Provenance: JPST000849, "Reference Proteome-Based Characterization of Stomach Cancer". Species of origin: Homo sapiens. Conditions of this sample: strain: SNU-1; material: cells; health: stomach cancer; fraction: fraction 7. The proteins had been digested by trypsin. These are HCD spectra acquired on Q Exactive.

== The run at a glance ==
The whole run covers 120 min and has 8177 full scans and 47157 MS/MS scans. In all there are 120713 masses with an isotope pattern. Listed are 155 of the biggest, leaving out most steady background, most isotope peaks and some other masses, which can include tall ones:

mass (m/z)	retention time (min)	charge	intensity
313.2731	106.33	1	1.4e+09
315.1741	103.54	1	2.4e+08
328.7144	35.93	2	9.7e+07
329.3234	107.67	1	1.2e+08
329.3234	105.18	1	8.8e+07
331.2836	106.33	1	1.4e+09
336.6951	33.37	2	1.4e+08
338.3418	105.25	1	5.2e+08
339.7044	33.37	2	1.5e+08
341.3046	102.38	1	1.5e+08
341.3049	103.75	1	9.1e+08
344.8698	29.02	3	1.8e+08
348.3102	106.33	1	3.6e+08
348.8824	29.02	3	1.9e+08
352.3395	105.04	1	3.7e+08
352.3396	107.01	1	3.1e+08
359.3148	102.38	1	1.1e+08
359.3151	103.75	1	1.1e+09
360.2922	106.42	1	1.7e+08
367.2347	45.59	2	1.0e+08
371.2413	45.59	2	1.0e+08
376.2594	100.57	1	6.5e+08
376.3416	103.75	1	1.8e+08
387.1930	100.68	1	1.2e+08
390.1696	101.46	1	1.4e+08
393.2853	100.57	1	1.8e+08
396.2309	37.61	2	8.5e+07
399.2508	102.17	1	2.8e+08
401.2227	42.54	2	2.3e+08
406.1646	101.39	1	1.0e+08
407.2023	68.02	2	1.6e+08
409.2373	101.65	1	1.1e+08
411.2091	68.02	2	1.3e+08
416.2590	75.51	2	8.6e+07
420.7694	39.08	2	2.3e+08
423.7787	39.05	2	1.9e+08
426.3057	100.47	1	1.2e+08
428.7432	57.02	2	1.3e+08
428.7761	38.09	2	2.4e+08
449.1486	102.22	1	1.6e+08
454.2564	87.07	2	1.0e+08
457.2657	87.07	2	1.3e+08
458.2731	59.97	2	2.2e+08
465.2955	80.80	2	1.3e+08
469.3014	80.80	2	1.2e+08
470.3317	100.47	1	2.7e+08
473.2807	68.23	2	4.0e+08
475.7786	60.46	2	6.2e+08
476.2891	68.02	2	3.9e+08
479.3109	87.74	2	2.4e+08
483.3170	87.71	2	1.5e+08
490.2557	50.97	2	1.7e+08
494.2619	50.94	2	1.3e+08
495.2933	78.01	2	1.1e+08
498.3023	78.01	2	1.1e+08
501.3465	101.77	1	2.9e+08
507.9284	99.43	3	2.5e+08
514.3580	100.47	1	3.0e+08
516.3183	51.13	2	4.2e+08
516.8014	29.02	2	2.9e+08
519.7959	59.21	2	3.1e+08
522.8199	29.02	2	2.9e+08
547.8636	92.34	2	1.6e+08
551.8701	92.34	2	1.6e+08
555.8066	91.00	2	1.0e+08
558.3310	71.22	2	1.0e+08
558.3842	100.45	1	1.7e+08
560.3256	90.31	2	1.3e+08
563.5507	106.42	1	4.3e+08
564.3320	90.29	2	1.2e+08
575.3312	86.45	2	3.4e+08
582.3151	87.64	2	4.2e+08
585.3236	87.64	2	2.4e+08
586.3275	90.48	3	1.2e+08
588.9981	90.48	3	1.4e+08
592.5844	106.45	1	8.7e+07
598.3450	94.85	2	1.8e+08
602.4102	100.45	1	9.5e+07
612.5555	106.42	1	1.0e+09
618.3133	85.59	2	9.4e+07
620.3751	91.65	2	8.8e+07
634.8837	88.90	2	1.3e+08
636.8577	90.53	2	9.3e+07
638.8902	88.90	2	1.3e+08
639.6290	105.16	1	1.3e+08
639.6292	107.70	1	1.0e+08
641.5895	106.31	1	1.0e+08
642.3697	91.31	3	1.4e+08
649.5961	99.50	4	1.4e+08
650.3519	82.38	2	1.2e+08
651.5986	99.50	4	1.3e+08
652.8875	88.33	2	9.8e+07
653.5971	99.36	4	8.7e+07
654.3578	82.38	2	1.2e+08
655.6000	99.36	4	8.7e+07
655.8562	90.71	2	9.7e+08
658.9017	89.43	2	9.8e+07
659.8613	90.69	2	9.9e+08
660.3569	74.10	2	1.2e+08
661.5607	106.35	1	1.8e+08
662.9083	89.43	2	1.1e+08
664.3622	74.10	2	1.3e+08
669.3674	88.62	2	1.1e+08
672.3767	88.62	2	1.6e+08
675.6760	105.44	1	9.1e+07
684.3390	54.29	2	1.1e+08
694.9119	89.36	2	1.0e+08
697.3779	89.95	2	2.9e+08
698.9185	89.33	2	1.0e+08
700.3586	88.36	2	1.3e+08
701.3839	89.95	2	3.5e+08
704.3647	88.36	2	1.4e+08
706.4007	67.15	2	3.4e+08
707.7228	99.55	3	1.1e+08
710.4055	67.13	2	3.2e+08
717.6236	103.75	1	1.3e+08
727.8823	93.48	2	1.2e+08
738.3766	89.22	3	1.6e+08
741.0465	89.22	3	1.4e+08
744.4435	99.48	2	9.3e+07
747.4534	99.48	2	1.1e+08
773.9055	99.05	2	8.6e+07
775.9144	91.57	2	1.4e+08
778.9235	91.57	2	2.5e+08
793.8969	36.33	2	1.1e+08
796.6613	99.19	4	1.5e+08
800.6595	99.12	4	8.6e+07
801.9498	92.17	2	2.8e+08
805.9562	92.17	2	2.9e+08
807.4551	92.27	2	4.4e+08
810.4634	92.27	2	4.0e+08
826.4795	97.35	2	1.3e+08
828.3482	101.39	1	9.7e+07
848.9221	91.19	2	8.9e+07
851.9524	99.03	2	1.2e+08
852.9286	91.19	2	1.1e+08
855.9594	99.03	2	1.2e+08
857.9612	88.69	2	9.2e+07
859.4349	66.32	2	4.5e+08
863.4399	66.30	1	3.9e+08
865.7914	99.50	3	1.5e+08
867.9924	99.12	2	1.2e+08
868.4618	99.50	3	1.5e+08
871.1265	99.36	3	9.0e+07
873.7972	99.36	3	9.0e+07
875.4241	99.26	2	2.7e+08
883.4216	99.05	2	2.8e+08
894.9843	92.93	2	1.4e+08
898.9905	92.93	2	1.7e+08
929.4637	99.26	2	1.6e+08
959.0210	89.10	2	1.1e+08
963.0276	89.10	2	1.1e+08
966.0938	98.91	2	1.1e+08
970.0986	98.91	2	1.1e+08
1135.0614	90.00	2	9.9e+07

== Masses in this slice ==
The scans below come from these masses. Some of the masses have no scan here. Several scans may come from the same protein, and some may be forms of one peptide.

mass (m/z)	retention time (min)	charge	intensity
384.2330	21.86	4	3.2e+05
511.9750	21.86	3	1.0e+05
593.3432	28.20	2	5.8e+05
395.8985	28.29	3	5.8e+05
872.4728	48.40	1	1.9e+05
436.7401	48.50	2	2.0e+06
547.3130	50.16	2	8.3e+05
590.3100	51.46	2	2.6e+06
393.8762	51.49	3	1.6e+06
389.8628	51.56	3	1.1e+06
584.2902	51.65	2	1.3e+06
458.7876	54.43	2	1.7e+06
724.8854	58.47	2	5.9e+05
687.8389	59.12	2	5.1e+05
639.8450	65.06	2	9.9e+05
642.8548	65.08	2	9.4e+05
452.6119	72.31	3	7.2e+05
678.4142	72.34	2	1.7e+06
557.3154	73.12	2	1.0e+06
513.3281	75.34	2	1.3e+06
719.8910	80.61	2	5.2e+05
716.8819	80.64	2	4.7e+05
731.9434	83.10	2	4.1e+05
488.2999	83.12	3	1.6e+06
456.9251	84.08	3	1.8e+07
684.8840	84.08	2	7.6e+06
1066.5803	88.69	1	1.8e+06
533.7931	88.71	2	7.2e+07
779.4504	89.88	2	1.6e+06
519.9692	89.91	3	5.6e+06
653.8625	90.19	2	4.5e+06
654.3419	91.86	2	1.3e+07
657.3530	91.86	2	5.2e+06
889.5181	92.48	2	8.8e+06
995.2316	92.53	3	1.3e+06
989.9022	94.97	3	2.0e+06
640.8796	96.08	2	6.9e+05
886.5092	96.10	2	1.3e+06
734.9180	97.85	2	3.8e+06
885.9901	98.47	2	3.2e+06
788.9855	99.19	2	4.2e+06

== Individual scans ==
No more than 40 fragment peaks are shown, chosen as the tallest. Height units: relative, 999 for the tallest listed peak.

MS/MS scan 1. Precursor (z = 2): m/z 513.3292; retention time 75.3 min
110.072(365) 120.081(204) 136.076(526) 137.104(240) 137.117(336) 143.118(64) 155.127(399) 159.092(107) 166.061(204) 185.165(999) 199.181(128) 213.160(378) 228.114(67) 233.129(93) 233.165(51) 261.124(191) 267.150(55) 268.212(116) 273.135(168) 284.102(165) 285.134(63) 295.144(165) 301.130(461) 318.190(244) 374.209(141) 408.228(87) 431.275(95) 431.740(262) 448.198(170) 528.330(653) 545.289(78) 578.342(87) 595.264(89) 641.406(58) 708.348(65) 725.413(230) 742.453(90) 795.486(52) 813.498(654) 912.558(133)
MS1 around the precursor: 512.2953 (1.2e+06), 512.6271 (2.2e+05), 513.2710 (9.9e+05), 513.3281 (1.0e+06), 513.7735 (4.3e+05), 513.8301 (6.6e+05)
Proposed peptide: IVATLPYIK[Label:13C(6)15N(2)], 99%
Peaks accounted for: a2 185.165 | y7 813.498 | y4 528.330 | immonium Y 136.076 | y1 155.127 | b2 213.160 | y1-H2O 137.117 | PY internal 261.124 | LPY internal 374.209 | y8 912.558 | y2 268.212 | y3 431.275 | PY-CO internal 233.129 | y6 742.453 | y5 641.406 | y7-H2O 795.486

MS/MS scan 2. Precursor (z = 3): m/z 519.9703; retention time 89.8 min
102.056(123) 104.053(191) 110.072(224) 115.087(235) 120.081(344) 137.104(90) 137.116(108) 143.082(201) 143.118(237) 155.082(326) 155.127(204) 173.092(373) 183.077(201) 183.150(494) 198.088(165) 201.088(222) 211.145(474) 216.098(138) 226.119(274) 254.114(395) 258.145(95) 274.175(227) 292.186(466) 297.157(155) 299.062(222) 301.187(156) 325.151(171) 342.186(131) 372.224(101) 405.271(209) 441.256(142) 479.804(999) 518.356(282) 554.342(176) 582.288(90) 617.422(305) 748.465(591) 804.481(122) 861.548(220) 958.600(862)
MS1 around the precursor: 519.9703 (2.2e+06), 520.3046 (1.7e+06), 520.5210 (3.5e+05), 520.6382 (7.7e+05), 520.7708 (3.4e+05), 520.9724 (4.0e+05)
Proposed peptide: EAAASGLPLMVIIHK[Label:13C(6)15N(2)], 99%
Peaks accounted for: y8²⁺ 479.804 | y8 958.600 | y6 748.465 | LP-CO internal 183.150 | LP internal 211.145 | y2 292.186 | b3-H2O 254.114 | a2 173.092 | y5 617.422 | y4 518.356 | AA-CO internal 115.087 | y2-H2O 274.175 | immonium H 110.072 | b2 201.088 | y7 861.548 | y3 405.271 | y1 155.127 | AA internal 143.082 | b2-H2O 183.077 | immonium M 104.053 | PLMVI internal 554.342 | b4-H2O 325.151 | ASG-H2O internal 198.088 | PLMV internal 441.256 | ASG internal 216.098 | PLM internal 342.186 | a1 102.056 | y1-H2O 137.116 | SGL internal 258.145 | b7-H2O 582.288

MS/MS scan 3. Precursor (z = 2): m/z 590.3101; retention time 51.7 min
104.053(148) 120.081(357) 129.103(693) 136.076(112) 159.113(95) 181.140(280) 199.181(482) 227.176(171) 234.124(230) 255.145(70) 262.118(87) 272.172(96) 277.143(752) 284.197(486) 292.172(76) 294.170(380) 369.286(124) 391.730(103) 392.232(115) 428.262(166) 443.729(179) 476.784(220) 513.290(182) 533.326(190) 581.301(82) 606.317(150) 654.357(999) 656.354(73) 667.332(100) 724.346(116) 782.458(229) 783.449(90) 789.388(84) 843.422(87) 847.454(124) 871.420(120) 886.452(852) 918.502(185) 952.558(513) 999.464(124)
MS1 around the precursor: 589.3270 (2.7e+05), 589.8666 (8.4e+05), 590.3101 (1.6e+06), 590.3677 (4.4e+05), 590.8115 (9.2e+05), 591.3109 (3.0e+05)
Proposed peptide: MR[Label:13C(6)]PFEGFQR[Label:13C(6)], 99%
Peaks accounted for: y7 886.452 | b2-NH3 277.143 | b2 294.170 | immonium F 120.081 | y1 181.140 | y4 513.290 | y7²⁺ 443.729 | immonium M 104.053 | b8 999.464 | b7 871.420 | b6 724.346 | b5 667.332 | a7 843.422 | y6 789.388 | p-H2O²⁺ 581.301 | y2-NH3 292.172

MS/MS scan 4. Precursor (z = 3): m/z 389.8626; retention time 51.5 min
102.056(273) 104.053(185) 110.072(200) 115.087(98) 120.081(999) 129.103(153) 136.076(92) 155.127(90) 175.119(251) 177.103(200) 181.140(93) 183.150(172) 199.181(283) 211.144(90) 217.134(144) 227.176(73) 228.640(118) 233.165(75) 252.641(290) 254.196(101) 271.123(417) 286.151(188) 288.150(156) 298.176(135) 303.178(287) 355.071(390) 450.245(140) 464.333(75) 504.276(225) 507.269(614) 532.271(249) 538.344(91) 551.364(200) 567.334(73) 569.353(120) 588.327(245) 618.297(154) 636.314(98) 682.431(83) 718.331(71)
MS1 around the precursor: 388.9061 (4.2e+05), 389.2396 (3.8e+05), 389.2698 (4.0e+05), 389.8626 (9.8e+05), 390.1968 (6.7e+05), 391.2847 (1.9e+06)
Proposed peptide: MRPFEGFQR, 99%
Peaks accounted for: immonium F 120.081 | y4 507.269 | b2-NH3 271.123 | y2 303.178 | immonium E 102.056 | y1 175.119 | b4 532.271 | a4 504.276 | y2-NH3 286.151 | immonium M 104.053 | b2 288.150 | y5-H2O 618.297 | y3 450.245 | y5 636.314 | b6 718.331

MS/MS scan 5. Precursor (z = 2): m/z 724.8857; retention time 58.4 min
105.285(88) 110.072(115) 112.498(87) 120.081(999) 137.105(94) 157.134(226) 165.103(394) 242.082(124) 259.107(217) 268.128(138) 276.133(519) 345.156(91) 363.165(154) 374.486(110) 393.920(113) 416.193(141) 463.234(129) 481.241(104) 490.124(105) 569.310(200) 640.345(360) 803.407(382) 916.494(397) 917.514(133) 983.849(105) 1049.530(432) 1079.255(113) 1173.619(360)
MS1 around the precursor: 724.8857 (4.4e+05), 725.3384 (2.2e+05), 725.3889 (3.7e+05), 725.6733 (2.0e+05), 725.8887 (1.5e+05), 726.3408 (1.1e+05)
Proposed peptide: FQSAVLYAAQQSK[Label:13C(6)15N(2)], 99%
Peaks accounted for: immonium F 120.081 | b2 276.133 | y8 916.494 | y7 803.407 | y6 640.345 | y11 1173.619 | b2-NH3 259.107 | y5 569.310 | b3 363.165 | b4-H2O 416.193 | y4-NH3 481.241 | b3-H2O 345.156

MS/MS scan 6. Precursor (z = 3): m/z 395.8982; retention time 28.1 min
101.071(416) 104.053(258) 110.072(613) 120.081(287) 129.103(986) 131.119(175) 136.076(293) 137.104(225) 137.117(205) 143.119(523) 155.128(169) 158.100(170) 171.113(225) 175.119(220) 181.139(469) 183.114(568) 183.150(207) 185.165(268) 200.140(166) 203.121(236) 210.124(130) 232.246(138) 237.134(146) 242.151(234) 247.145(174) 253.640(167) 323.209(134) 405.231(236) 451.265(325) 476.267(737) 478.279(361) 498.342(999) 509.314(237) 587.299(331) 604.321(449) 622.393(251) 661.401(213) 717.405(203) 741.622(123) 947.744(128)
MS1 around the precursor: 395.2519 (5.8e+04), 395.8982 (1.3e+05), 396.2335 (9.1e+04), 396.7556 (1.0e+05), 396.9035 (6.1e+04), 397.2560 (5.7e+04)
Proposed peptide: QVLQLQASHR[Label:13C(6)], 99%
Peaks accounted for: y4 476.267 | immonium H 110.072 | y1 181.139 | y5 604.321 | a1 101.071 | y5-NH3 587.299 | b4-H2O 451.265 | y3 405.231 | y3²⁺ 203.121 | y6 717.405 | a2 200.140 | b3-H2O 323.209 | b2-H2O 210.124

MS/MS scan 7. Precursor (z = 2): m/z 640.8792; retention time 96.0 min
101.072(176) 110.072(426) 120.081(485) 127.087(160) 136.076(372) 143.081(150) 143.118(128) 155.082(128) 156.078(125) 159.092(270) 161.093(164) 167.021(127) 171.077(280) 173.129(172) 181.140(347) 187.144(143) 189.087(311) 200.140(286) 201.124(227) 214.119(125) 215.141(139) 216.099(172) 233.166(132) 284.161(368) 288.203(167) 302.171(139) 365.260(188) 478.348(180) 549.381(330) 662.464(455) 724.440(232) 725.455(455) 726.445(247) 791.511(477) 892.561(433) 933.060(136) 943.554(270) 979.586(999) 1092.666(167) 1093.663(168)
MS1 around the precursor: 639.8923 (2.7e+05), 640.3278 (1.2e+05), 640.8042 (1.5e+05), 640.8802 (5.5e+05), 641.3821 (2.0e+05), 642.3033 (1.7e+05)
Proposed peptide: STISTELALALR[Label:13C(6)], 99%
Peaks accounted for: y9 979.586 | y7 791.511 | y6 662.464 | y8 892.561 | b3-H2O 284.161 | y1 181.140 | y5 549.381 | b2 189.087 | b2-H2O 171.077 | IS internal 201.124 | y3 365.260 | y4 478.348 | IS-CO internal 173.129 | y10+i 1093.663 | y10 1092.666 | a2 161.093 | TI-CO internal 187.144 | b3 302.171 | TI internal 215.141

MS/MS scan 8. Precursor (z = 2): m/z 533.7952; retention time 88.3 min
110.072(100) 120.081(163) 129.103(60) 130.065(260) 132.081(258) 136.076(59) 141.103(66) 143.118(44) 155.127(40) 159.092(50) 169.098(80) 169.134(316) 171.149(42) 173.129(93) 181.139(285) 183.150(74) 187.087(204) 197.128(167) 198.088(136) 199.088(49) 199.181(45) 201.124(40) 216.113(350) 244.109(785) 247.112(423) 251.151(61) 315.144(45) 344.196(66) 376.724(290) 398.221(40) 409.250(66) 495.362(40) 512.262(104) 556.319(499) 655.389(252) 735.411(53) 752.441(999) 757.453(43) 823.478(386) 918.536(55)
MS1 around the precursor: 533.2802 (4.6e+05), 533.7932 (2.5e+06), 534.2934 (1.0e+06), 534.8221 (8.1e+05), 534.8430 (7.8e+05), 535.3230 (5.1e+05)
Proposed peptide: GWAPVFLDR[Label:13C(6)], 99%
Peaks accounted for: y6 752.441 | b2 244.109 | y4 556.319 | y7 823.478 | a2 216.113 | PV-CO internal 169.134 | y6²⁺ 376.724 | y1 181.139 | y5 655.389 | PV internal 197.128 | immonium F 120.081 | AP internal 169.098 | PVF internal 344.196 | AP-CO internal 141.103 | y3 409.250 | y6-NH3 735.411 | immonium W 159.092 | b3 315.144

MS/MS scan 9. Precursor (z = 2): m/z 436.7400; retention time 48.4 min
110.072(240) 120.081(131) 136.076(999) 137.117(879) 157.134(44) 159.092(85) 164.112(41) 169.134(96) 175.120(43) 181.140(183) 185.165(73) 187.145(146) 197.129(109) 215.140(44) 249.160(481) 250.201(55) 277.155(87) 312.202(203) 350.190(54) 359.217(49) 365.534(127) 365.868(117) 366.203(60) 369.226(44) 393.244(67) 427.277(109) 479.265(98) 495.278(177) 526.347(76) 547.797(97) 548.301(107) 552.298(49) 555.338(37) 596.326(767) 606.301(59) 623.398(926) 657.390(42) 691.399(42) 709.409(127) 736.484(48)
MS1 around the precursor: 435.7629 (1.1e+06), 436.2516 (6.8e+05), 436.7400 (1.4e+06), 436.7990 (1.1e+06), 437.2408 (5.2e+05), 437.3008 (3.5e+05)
Proposed peptide: YLTGAWR[Label:13C(6)], 99%
Peaks accounted for: immonium Y 136.076 | y5 596.326 | a2 249.160 | y1 181.140 | y4 495.278 | LT-CO internal 187.145 | y6 709.409 | LT-H2O internal 197.129 | b2 277.155 | immonium W 159.092 | y2-NH3 350.190 | LT internal 215.140 | y6-H2O 691.399 | y1-NH3 164.112

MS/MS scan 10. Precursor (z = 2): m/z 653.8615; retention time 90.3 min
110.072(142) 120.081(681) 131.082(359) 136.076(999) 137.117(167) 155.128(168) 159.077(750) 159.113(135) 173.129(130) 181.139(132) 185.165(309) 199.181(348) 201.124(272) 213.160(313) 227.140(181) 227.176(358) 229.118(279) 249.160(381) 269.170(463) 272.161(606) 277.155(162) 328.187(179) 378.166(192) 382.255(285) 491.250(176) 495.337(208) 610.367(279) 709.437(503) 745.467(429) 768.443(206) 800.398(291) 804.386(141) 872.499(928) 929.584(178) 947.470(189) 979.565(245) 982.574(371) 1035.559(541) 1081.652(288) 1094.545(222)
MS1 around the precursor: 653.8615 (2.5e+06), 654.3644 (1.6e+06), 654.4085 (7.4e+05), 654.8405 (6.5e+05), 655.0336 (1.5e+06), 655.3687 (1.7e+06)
Proposed peptide: SALYYVDLIGGK[Label:13C(6)15N(2)], 99%
Peaks accounted for: immonium Y 136.076 | y8 872.499 | b2 159.077 | b3 272.161 | y9 1035.559 | y7 709.437 | y3 269.170 | LY-CO internal 249.160 | a2 131.082 | LI internal 227.176 | LI-CO internal 199.181 | y4 382.255 | DL internal 229.118 | y6 610.367 | DL-CO internal 201.124 | y5 495.337 | YVD internal 378.166 | VDL internal 328.187 | YVDL internal 491.250 | y1 155.128 | y1-H2O 137.117 | LY internal 277.155

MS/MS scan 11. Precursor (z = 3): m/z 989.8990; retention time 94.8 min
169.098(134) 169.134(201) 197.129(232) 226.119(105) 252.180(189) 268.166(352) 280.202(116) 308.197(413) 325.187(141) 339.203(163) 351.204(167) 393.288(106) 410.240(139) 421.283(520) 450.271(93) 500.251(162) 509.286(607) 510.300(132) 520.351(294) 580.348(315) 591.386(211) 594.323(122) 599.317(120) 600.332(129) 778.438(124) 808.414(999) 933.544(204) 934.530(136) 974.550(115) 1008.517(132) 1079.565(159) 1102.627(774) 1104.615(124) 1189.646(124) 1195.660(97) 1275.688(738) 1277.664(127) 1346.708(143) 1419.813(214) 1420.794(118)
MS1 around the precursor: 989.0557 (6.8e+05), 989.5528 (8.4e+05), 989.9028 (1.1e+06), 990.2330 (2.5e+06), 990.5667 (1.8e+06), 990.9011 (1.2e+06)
Proposed peptide: APAVAVAPTPVQPPIIVAPVATVPAMPQEK[Label:13C(6)15N(2)], 90%
Peaks accounted for: y7 808.414 | b12 1102.627 | y12 1275.688 | y4 509.286 | PPII internal 421.283 | PPI internal 308.197 | PAV internal 268.166 | b7 580.348 | PPIIV internal 520.351 | PV internal 197.129 | PPIIVA internal 591.386 | y18²⁺ 933.544 | PV-CO internal 169.134 | b4 339.203 | y10 1079.565 | y13 1346.708 | PVQ internal 325.187 | b5 410.240 | b2 169.098 | y9 1008.517 | b9 778.438 | b11 974.550 | QP internal 226.119

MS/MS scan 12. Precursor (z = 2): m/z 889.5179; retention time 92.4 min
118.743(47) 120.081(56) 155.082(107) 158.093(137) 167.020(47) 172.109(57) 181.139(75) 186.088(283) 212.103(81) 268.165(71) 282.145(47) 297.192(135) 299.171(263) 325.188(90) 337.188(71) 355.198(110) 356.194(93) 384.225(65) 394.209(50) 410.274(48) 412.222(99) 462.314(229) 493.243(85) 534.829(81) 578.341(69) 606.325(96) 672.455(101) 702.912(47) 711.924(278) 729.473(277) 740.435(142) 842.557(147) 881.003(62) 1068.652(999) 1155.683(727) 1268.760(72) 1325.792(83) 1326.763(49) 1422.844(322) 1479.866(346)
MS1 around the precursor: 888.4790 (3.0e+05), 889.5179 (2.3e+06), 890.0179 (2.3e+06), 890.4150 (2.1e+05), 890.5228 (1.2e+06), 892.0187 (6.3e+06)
Proposed peptide: NALGPGLSPELGPLPALR[Label:13C(6)], 99%
Peaks accounted for: y10 1068.652 | y11 1155.683 | y15 1479.866 | y14 1422.844 | b2 186.088 | y14²⁺ 711.924 | y7 729.473 | b3 299.171 | y4 462.314 | y8 842.557 | y15²⁺ 740.435 | a2 158.093 | PGLS internal 355.198 | GP internal 155.082 | y6 672.455 | b7-NH3 606.325 | b4 356.194 | LGPG internal 325.188 | b6-NH3 493.243 | y13 1325.792 | y10²⁺ 534.829 | GPG internal 212.103 | y1 181.139 | y12 1268.760 | LGP internal 268.165 | y11²⁺ 578.341 | p-NH3²⁺ 881.003 | b3-NH3 282.145

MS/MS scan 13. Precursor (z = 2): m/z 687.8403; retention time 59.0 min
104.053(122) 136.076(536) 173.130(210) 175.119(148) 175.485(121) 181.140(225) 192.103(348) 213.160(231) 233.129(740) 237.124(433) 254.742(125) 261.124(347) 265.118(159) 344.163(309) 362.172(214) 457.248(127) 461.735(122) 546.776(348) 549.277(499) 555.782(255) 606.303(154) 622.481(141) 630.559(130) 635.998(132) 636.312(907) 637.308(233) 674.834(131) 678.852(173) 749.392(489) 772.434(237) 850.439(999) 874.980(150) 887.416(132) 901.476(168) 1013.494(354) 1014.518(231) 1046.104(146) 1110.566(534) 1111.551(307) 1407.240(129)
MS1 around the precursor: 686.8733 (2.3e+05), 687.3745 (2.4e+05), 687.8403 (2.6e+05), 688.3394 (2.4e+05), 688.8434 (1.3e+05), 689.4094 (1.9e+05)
Proposed peptide: YTPYTISPYNR, 99%
Peaks accounted for: y7 850.439 | y5 636.312 | PY-CO internal 233.129 | immonium Y 136.076 | y9 1110.566 | y4 549.277 | y6 749.392 | a2 237.124 | y8 1013.494 | y9-H2O²⁺ 546.776 | PY internal 261.124 | b3-H2O 344.163 | y9²⁺ 555.782 | b3 362.172 | b2 265.118 | y10²⁺ 606.303 | y1 175.119

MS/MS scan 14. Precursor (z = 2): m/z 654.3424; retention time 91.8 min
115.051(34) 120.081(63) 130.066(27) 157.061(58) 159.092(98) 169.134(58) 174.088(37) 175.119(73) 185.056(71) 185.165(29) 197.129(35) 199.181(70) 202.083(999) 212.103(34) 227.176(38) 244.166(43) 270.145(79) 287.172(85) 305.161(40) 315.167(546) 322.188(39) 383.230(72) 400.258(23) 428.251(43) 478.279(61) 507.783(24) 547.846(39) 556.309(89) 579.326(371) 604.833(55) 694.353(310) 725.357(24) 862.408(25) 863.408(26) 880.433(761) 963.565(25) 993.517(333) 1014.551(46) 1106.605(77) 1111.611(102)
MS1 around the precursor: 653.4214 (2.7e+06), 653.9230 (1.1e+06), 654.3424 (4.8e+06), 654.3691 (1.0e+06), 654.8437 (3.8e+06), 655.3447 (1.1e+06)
Proposed peptide: SNLLWDTGVFR, 99%
Peaks accounted for: b2 202.083 | y7 880.433 | b3 315.167 | y5 579.326 | y8 993.517 | y6 694.353 | immonium W 159.092 | a3 287.172 | y9 1106.605 | y1 175.119 | b2-NH3 185.056 | LL-CO internal 199.181 | immonium F 120.081 | y4 478.279 | b4 428.251 | y2-NH3 305.161 | y2 322.188 | LL internal 227.176 | a2 174.088 | y7-NH3 863.408 | a4 400.258

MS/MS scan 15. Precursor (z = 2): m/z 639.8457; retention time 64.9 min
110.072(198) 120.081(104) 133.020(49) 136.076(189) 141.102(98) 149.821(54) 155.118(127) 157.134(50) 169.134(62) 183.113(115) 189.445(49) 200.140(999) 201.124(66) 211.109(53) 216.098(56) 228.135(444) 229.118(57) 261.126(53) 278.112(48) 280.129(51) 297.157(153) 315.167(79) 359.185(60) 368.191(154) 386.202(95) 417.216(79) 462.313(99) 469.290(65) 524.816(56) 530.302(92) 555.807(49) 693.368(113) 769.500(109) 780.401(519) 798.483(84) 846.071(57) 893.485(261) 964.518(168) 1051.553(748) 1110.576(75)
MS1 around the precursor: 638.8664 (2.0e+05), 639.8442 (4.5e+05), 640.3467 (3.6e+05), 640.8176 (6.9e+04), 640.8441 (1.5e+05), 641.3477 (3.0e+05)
Proposed peptide: NISAISYINQR, 99%
Peaks accounted for: a2 200.140 | y9 1051.553 | y6 780.401 | b2 228.135 | y7 893.485 | immonium Y 136.076 | y8 964.518 | b4-H2O 368.191 | b3-H2O 297.157 | IS-H2O internal 183.113 | y5 693.368 | b4 386.202 | y4 530.302 | y3 417.216 | b3 315.167 | IS internal 201.124 | b2-NH3 211.109

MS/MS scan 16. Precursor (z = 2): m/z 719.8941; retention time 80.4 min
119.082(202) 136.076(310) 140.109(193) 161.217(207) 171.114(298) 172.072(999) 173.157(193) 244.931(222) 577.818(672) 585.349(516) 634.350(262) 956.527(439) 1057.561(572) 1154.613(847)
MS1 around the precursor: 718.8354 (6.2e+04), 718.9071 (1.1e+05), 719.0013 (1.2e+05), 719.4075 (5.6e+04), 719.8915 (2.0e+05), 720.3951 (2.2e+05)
Proposed peptide: GNLPTSGNISGFIR[Label:13C(6)], 90%
Peaks accounted for: b2 172.072 | y11 1154.613 | y11²⁺ 577.818 | y10 1057.561 | y5 585.349 | y9 956.527 | y12²⁺ 634.350

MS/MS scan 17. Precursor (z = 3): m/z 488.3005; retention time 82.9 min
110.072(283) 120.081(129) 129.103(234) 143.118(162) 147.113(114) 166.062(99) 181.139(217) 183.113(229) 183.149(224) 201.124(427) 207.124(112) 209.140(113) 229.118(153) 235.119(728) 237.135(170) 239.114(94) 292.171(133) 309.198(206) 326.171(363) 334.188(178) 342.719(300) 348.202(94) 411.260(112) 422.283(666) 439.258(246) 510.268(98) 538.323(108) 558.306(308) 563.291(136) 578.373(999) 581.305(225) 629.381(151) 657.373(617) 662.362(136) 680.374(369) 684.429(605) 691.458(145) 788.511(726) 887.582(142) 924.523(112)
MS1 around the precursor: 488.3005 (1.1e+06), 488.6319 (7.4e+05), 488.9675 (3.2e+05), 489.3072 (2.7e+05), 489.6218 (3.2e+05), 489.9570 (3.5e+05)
Proposed peptide: EVLPHVPLGVIQR[Label:13C(6)], 99%
Peaks accounted for: y5 578.373 | PH internal 235.119 | y7 788.511 | y3 422.283 | b6-H2O 657.373 | a2 201.124 | b5-H2O 558.306 | immonium H 110.072 | b4 439.258 | y1 181.139 | y2 309.198 | PHV internal 334.188 | HV internal 237.135 | b2 229.118 | y6 691.458 | y8 887.582 | y2-NH3 292.171 | HV-CO internal 209.140 | a4 411.260 | PH-CO internal 207.124 | b9-H2O 924.523 | LPH internal 348.202

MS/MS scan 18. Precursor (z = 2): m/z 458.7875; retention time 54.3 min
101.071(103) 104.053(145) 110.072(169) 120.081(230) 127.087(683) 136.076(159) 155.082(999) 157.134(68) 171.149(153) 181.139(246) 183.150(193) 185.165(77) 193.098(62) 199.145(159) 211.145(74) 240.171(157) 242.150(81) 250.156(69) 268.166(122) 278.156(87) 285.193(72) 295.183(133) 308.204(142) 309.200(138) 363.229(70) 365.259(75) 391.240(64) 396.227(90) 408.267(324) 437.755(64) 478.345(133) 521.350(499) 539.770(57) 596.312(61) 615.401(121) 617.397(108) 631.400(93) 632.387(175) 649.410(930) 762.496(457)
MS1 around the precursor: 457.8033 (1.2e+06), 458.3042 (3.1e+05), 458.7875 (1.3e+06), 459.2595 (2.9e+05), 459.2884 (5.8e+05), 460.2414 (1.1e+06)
Proposed peptide: GPIQILNR[Label:13C(6)], 99%
Peaks accounted for: b2 155.082 | y5 649.410 | a2 127.087 | y4 521.350 | y6 762.496 | y3 408.267 | y1 181.139 | PI-CO internal 183.150 | y5-NH3 632.387 | a3 240.171 | y2 295.183 | b3 268.166 | immonium Q 101.071 | b4 396.227 | y2-NH3 278.156 | IQ internal 242.150 | PI internal 211.145 | b3-H2O 250.156 | y3-NH3 391.240

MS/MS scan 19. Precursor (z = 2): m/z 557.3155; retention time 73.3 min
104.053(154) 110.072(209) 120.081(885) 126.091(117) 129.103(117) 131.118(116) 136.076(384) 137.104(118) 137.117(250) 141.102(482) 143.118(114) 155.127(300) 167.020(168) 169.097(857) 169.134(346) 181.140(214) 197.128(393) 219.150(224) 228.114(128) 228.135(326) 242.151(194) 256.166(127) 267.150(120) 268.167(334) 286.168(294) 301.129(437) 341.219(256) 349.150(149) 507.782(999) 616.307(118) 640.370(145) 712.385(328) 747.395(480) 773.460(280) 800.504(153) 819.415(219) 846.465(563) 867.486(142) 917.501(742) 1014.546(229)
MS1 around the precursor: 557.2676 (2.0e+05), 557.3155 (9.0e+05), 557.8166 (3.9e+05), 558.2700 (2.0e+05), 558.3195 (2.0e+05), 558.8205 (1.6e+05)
Proposed peptide: VPAVANYIMK[Label:13C(6)15N(2)], 99%
Peaks accounted for: y9²⁺ 507.782 | PA internal 169.097 | y8 917.501 | y7 846.465 | PA-CO internal 141.102 | y6 747.395 | b2 197.128 | immonium Y 136.076 | a2 169.134 | b3 268.167 | y1 155.127 | y2 286.168 | y1-H2O 137.117 | y9 1014.546 | AVA internal 242.151 | immonium M 104.053 | ANY internal 349.150 | PAVANY internal 616.307

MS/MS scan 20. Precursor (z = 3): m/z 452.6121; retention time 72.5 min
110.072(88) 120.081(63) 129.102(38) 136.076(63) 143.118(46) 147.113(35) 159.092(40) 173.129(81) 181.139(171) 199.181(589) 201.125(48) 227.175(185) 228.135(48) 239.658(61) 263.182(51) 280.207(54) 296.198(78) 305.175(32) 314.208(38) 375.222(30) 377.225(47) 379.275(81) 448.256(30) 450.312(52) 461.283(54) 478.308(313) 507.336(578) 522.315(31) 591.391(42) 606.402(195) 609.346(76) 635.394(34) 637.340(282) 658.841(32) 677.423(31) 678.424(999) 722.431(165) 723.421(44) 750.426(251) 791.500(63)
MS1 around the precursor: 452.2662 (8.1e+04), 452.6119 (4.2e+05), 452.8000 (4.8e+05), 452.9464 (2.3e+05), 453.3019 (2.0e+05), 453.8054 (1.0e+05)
Proposed peptide: DVR[Label:13C(6)]PYIVGAVVR[Label:13C(6)], 99%
Peaks accounted for: y5 507.336 | b5 637.340 | b6 750.426 | y6 606.402 | y1 181.139 | a6 722.431 | y3 379.275 | a5 609.346 | immonium Y 136.076 | y2 280.207 | y4 450.312 | y2-NH3 263.182 | VGA internal 228.135 | b3 377.225 | VR[Label:13C(6)]PY internal 522.315

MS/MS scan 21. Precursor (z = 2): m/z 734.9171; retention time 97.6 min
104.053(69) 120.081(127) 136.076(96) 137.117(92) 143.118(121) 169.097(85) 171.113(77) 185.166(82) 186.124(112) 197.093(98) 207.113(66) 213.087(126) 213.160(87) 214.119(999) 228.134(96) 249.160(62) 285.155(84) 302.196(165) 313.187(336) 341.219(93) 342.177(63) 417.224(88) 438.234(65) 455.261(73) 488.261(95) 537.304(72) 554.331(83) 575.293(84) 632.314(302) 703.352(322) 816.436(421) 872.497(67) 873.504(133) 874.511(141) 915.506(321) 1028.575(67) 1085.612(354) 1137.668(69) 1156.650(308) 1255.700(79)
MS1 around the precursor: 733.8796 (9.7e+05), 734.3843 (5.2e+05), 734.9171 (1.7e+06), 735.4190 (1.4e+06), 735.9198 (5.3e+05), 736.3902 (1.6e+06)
Proposed peptide: NVVAYISLHSPIR, 55%; else something else, 45%
Peaks accounted for: b2 214.119 | y9 1085.612 | b3 313.187 | y10 1156.650 | a2 186.124 | b2-NH3 197.093 | immonium Y 136.076 | y4-NH3 455.261

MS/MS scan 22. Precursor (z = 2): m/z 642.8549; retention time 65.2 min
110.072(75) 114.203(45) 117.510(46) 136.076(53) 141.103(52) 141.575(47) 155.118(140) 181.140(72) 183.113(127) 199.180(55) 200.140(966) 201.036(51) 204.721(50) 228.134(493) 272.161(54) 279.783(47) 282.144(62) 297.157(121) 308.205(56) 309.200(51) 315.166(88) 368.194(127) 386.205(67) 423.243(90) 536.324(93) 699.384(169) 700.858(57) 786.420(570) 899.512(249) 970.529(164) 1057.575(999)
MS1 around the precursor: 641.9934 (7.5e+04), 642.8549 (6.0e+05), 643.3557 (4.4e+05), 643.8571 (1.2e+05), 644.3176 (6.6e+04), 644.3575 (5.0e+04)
Compared with scan 15, this peptide measures about 6.02 Da heavier. The peaks in common include scan 15's b2, b3 and b4. Moved by the same mass: that scan's y3 to 423.243, y4 to 536.324, y5 to 699.384, y6 to 786.420, y7 to 899.512.
Proposed peptide: NISAISYINQR[Label:13C(6)], 99%
Peaks accounted for: y9 1057.575 | a2 200.140 | y6 786.420 | b2 228.134 | y7 899.512 | y5 699.384 | y8 970.529 | b4-H2O 368.194 | b3-H2O 297.157 | y4 536.324 | y3 423.243 | b3 315.166 | y1 181.140 | b4 386.205 | ISA internal 272.161 | immonium Y 136.076 | y2 309.200

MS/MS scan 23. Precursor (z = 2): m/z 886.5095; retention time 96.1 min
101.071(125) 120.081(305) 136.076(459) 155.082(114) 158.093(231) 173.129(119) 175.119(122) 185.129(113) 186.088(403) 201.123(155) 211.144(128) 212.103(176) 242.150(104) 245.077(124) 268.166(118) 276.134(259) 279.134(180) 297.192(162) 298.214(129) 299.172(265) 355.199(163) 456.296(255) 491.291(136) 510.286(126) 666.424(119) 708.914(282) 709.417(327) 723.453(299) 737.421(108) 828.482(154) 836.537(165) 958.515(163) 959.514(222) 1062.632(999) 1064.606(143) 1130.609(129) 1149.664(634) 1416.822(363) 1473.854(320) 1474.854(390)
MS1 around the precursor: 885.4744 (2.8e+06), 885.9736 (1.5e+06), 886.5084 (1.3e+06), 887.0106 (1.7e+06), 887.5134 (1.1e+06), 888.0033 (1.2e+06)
Relative to scan 12, the neutral mass is about 6.02 Da lighter. The peaks in common include scan 12's b2 and b3. Shifted by that mass: scan 12's y1 to 175.119, y4 to 456.296, y6 to 666.424, y7 to 723.453, y8 to 836.537.
Proposed peptide: NALGPGLSPELGPLPALR, 99%
Peaks accounted for: y10 1062.632 | y11 1149.664 | b2 186.088 | y15+i 1474.854 | y14 1416.822 | y14²⁺+i 709.417 | y15 1473.854 | y7 723.453 | y14²⁺ 708.914 | b3 299.172 | y4 456.296 | a2 158.093 | GPG internal 212.103 | y8 836.537 | PGLS internal 355.199 | LS internal 201.123 | PL internal 211.144 | y1 175.119 | LS-CO internal 173.129 | y6 666.424 | LGP internal 268.166 | GP internal 155.082 | AL internal 185.129 | y15²⁺ 737.421 | ALG internal 242.150

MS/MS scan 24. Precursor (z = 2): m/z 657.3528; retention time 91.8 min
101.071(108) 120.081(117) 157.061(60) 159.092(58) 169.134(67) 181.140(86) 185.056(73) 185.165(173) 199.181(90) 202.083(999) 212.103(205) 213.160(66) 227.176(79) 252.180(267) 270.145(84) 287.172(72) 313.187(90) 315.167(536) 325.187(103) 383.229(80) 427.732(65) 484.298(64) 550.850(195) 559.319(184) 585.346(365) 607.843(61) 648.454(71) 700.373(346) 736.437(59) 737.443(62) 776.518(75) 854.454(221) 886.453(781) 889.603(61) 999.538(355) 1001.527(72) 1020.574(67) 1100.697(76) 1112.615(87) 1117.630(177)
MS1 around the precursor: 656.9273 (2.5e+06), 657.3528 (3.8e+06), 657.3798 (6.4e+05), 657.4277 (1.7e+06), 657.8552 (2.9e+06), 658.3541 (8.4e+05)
Against scan 14, this peptide measures about 6.02 Da heavier. Recurring here: that scan's b2 and b3. Shifted by that mass: that scan's y1 to 181.140, y4 to 484.298, y5 to 585.346, y6 to 700.373, y7 to 886.453.
Proposed peptide: SNLLWDTGVFR[Label:13C(6)], 99%
Peaks accounted for: b2 202.083 | y7 886.453 | b3 315.167 | y5 585.346 | y8 999.538 | y6 700.373 | immonium F 120.081 | LL-CO internal 199.181 | y9 1112.615 | y1 181.140 | LL internal 227.176 | b2-NH3 185.056 | a3 287.172 | y4 484.298 | immonium W 159.092

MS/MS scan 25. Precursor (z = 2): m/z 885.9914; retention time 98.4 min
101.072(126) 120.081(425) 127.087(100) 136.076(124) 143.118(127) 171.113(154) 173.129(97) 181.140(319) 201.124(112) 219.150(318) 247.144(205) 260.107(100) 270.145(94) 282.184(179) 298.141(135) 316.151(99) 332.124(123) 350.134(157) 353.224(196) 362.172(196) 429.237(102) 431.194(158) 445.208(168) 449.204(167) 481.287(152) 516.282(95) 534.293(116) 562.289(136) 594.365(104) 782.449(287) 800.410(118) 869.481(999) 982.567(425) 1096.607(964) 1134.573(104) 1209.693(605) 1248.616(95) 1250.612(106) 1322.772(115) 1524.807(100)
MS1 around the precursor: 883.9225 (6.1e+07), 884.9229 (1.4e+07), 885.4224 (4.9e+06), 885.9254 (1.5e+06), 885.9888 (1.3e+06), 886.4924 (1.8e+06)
Proposed peptide: VFDSLLNLSSTLQATR[Label:13C(6)], 99%
Peaks accounted for: y8 869.481 | y10 1096.607 | y11 1209.693 | y9 982.567 | immonium F 120.081 | y1 181.140 | a2 219.150 | y7 782.449 | b2 247.144 | b3 362.172 | y3 353.224 | y2 282.184 | b4 449.204 | b4-H2O 431.194 | FDS internal 350.134 | y4 481.287 | b5 562.289 | DSL-H2O internal 298.141 | immonium Q 101.072 | FDS-H2O internal 332.124 | a5 534.293 | y12 1322.772 | SL internal 201.124 | y5 594.365 | DSLL internal 429.237 | DSL internal 316.151 | SL-CO internal 173.129

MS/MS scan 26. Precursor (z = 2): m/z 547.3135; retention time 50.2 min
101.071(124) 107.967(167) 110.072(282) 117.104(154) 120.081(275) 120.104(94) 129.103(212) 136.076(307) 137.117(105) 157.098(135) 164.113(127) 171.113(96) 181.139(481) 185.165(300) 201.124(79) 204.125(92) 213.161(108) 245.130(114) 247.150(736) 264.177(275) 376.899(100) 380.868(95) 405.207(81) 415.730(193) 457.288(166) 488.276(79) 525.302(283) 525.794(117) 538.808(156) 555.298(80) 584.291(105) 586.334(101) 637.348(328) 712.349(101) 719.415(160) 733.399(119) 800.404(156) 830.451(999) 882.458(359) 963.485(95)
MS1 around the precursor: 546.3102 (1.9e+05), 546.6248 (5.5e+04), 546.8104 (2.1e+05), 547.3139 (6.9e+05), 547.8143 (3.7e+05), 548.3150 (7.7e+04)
Proposed peptide: TR[Label:13C(6)]PFEYLR[Label:13C(6)], 99%
Peaks accounted for: y6 830.451 | b2-NH3 247.150 | y1 181.139 | immonium Y 136.076 | b2 264.177 | immonium F 120.081 | y6²⁺ 415.730 | y3 457.288 | b6 800.404 | y1-NH3 164.113 | y5 733.399 | PF internal 245.130 | y4 586.334 | y7-NH3²⁺ 488.276

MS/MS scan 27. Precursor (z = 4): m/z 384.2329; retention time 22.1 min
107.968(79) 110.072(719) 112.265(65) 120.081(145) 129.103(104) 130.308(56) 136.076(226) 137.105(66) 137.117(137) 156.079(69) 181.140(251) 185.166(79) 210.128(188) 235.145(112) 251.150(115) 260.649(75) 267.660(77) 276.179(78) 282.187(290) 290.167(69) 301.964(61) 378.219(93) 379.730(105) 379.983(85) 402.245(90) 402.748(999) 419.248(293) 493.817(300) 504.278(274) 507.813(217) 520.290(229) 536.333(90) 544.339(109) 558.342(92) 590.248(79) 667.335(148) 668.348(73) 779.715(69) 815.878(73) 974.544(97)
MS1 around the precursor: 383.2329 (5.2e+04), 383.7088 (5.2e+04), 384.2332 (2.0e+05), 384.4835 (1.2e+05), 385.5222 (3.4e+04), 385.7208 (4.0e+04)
Proposed peptide: R[Label:13C(6)]PER[Label:13C(6)]PVGPLTHTR[Label:13C(6)], 99%
Peaks accounted for: b7²⁺ 402.748 | immonium H 110.072 | y3 419.248 | y2 282.187 | y1 181.140 | y4 520.290 | b9²⁺ 507.813 | y3²⁺ 210.128 | p-H2O⁴⁺ 379.730 | b10²⁺ 558.342 | p-NH3⁴⁺ 379.983 | b4²⁺ 276.179 | b4-NH3²⁺ 267.660 | y4²⁺ 260.649

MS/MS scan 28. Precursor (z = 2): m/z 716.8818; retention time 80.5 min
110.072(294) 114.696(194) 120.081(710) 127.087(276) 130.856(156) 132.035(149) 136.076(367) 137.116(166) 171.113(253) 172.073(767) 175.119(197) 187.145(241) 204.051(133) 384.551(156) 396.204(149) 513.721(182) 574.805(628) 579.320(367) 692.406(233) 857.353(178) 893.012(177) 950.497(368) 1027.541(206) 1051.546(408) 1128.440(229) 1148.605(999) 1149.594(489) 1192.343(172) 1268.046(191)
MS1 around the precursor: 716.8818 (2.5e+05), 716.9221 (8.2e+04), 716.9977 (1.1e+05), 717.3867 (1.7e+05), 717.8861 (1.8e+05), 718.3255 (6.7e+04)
Against scan 16, the neutral mass is about 6.02 Da lighter. The peaks in common include scan 16's b2. Moved by the same mass, divided by the ion's charge: that scan's y5 to 579.320, y9 to 950.497, y10 to 1051.546, y11 to 1148.605, y11²⁺ to 574.805.
Proposed peptide: GNLPTSGNISGFIR, 99%
Peaks accounted for: y11 1148.605 | b2 172.073 | immonium F 120.081 | y11²⁺ 574.805 | y10 1051.546 | y9 950.497 | y5 579.320 | y6 692.406 | y1 175.119

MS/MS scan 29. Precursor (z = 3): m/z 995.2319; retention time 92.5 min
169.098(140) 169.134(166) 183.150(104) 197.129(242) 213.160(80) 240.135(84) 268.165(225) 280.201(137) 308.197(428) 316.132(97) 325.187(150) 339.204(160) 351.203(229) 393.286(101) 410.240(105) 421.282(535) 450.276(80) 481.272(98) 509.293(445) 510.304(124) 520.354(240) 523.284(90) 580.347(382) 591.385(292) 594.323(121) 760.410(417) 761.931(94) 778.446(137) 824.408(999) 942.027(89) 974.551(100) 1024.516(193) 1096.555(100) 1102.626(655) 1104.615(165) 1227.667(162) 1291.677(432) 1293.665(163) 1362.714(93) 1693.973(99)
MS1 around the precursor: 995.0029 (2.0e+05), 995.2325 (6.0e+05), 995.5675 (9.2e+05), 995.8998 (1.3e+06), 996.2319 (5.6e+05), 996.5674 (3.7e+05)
Against scan 11, this peptide measures about 16.00 Da heavier. The peaks in common include that scan's b2, b4, b5, b7, b9, b11 and b12. Moved by the same mass: that scan's y7 to 824.408, y9 to 1024.516, y12 to 1291.677, y13 to 1362.714.
Proposed peptide: APAVAVAPTPVQPPIIVAPVATVPAM[Oxidation]PQEK[Label:13C(6)15N(2)], 90%
Peaks accounted for: y7 824.408 | b12 1102.626 | PPII internal 421.282 | y12 1291.677 | PPI internal 308.197 | y7-CH4SO 760.410 | b7 580.347 | PPIIVA internal 591.385 | PAV internal 268.165 | y9 1024.516 | b4 339.204 | PVQ internal 325.187 | b2 169.098 | b9 778.446 | b5 410.240 | b11 974.551 | PAM[Oxidation] internal 316.132 | y13 1362.714 | b3 240.135

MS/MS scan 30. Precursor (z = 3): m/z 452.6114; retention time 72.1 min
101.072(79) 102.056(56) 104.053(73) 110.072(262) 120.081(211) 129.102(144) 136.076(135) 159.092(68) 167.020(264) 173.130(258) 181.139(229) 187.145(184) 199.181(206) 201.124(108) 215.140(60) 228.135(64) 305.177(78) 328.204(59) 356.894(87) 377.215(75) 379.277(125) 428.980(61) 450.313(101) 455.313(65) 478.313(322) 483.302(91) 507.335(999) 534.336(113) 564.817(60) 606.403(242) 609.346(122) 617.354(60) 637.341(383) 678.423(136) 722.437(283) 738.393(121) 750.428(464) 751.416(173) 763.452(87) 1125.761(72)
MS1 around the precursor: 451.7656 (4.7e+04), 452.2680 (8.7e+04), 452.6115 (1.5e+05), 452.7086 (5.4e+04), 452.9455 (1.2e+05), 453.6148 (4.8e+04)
The same precursor as scan 20 and at about the same time. The peaks in common include that scan's b5, b6, y1, y3, y4, y5 and y6.
Proposed peptide: DVR[Label:13C(6)]PYIVGAVVR[Label:13C(6)], 99%
Peaks accounted for: y5 507.335 | b6 750.428 | b5 637.341 | y6 606.403 | y1 181.139 | immonium Y 136.076 | y3 379.277 | a5 609.346 | y4 450.313 | VGA internal 228.135

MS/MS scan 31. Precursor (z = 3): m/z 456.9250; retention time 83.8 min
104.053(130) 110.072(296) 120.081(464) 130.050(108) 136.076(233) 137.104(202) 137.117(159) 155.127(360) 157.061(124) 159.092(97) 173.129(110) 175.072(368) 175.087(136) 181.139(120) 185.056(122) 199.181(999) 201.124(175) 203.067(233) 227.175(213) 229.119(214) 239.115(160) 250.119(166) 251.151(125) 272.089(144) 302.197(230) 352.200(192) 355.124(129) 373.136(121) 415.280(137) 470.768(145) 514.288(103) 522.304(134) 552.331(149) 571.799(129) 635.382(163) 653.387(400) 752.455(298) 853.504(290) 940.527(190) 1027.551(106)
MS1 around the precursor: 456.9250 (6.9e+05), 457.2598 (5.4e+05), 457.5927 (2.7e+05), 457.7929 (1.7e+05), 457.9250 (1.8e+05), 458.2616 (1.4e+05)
Proposed peptide: LLDSSTVTHLFK[Label:13C(6)15N(2)], 99%
Peaks accounted for: a2 199.181 | immonium F 120.081 | y5 653.387 | SS internal 175.072 | y1 155.127 | y6 752.455 | immonium H 110.072 | y7 853.504 | DS internal 203.067 | y2 302.197 | LD internal 229.119 | b2 227.175 | THL internal 352.200 | y8 940.527 | TV internal 201.124 | y5-H2O 635.382 | TH internal 239.115 | y1-H2O 137.117 | y4 552.331 | y8²⁺ 470.768 | y3 415.280 | y10²⁺ 571.799 | HL internal 251.151 | SS-H2O internal 157.061 | DS-H2O internal 185.056 | TV-CO internal 173.129 | y9 1027.551 | y9²⁺ 514.288

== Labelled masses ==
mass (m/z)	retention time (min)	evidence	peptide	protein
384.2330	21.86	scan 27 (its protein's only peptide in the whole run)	R[Label:13C(6)]PER[Label:13C(6)]PVGPLTHTR[Label:13C(6)]	SH3KBP1 (rests on one peptide)
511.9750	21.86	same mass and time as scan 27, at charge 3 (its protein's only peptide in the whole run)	R[Label:13C(6)]PER[Label:13C(6)]PVGPLTHTR[Label:13C(6)]	SH3KBP1 (rests on one peptide)
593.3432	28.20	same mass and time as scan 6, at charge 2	QVLQLQASHR[Label:13C(6)]	RRBP1
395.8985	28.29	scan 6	QVLQLQASHR[Label:13C(6)]	RRBP1
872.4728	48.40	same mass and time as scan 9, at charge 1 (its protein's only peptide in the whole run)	YLTGAWR[Label:13C(6)]	ALG5 (rests on one peptide)
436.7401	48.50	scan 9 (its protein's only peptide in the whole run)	YLTGAWR[Label:13C(6)]	ALG5 (rests on one peptide)
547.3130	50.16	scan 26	TR[Label:13C(6)]PFEYLR[Label:13C(6)]	CNOT9
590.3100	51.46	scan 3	MR[Label:13C(6)]PFEGFQR[Label:13C(6)]	HNRNPUL1
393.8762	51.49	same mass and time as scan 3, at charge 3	MR[Label:13C(6)]PFEGFQR[Label:13C(6)]	HNRNPUL1
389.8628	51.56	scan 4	MRPFEGFQR	HNRNPUL1
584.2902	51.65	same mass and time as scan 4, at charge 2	MRPFEGFQR	HNRNPUL1
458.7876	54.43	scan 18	GPIQILNR[Label:13C(6)]	POLR2B
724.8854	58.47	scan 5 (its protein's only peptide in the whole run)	FQSAVLYAAQQSK[Label:13C(6)15N(2)]	MANBA (rests on one peptide)
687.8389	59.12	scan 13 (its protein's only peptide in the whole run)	YTPYTISPYNR	NXF3 (rests on one peptide)
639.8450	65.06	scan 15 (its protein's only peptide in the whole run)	NISAISYINQR	RTF1 (rests on one peptide)
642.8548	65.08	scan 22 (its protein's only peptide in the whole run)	NISAISYINQR[Label:13C(6)]	RTF1 (rests on one peptide)
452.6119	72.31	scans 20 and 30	DVR[Label:13C(6)]PYIVGAVVR[Label:13C(6)]	LRRC47
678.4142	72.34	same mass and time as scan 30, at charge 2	DVR[Label:13C(6)]PYIVGAVVR[Label:13C(6)]	LRRC47
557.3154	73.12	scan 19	VPAVANYIMK[Label:13C(6)15N(2)]	ADNP
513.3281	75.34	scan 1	IVATLPYIK[Label:13C(6)15N(2)]	POLR2B
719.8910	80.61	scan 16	GNLPTSGNISGFIR[Label:13C(6)]	BIRC6
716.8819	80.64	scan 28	GNLPTSGNISGFIR	BIRC6
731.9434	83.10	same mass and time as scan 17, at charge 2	EVLPHVPLGVIQR[Label:13C(6)]	AUP1
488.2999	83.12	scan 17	EVLPHVPLGVIQR[Label:13C(6)]	AUP1
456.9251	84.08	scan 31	LLDSSTVTHLFK[Label:13C(6)15N(2)]	PSMA6
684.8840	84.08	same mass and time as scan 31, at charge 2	LLDSSTVTHLFK[Label:13C(6)15N(2)]	PSMA6
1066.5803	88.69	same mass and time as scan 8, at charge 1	GWAPVFLDR[Label:13C(6)]	NUBP2
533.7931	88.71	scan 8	GWAPVFLDR[Label:13C(6)]	NUBP2
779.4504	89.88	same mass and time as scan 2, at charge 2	EAAASGLPLMVIIHK[Label:13C(6)15N(2)]	TXNDC12
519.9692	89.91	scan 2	EAAASGLPLMVIIHK[Label:13C(6)15N(2)]	TXNDC12
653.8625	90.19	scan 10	SALYYVDLIGGK[Label:13C(6)15N(2)]	APEH
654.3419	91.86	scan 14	SNLLWDTGVFR	APOBEC3D (or a close relative)
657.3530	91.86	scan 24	SNLLWDTGVFR[Label:13C(6)]	APOBEC3D (or a close relative)
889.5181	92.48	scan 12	NALGPGLSPELGPLPALR[Label:13C(6)]	LRRC47
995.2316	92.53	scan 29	APAVAVAPTPVQPPIIVAPVATVPAM[Oxidation]PQEK[Label:13C(6)15N(2)]	RRBP1
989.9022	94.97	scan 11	APAVAVAPTPVQPPIIVAPVATVPAMPQEK[Label:13C(6)15N(2)]	RRBP1
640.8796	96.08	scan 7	STISTELALALR[Label:13C(6)]	NUBP2
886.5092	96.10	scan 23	NALGPGLSPELGPLPALR	LRRC47
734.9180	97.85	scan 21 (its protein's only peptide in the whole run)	NVVAYISLHSPIR (uncertain)	NAALADL2, if the peptide is right (rests on one peptide)
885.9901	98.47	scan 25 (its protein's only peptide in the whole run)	VFDSLLNLSSTLQATR[Label:13C(6)]	CLDN1 (rests on one peptide)
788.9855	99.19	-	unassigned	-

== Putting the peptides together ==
- Scans 1 and 18: 2 peptides of DNA-directed RNA polymerase II subunit RPB2 (POLR2B, P30876). These scans cover residues 256-264 and 1065-1072 of its 1174 residues.
- Scans 6, 11 and 29: 2 peptides of Ribosome-binding protein 1 (RRBP1, Q9P2E9). These scans cover residues 102-131 and 865-874 of its 1410 residues.
- Scans 7 and 8: 2 peptides of Cytosolic Fe-S cluster assembly factor NUBP2 (NUBP2, Q9Y5Y2). These scans cover residues 29-40 and 75-83 of its 271 residues.
- Scans 12, 20, 23 and 30: 2 peptides of Leucine-rich repeat-containing protein 47 (LRRC47, Q8N1G4). These scans cover residues 85-102 and 331-342 of its 583 residues.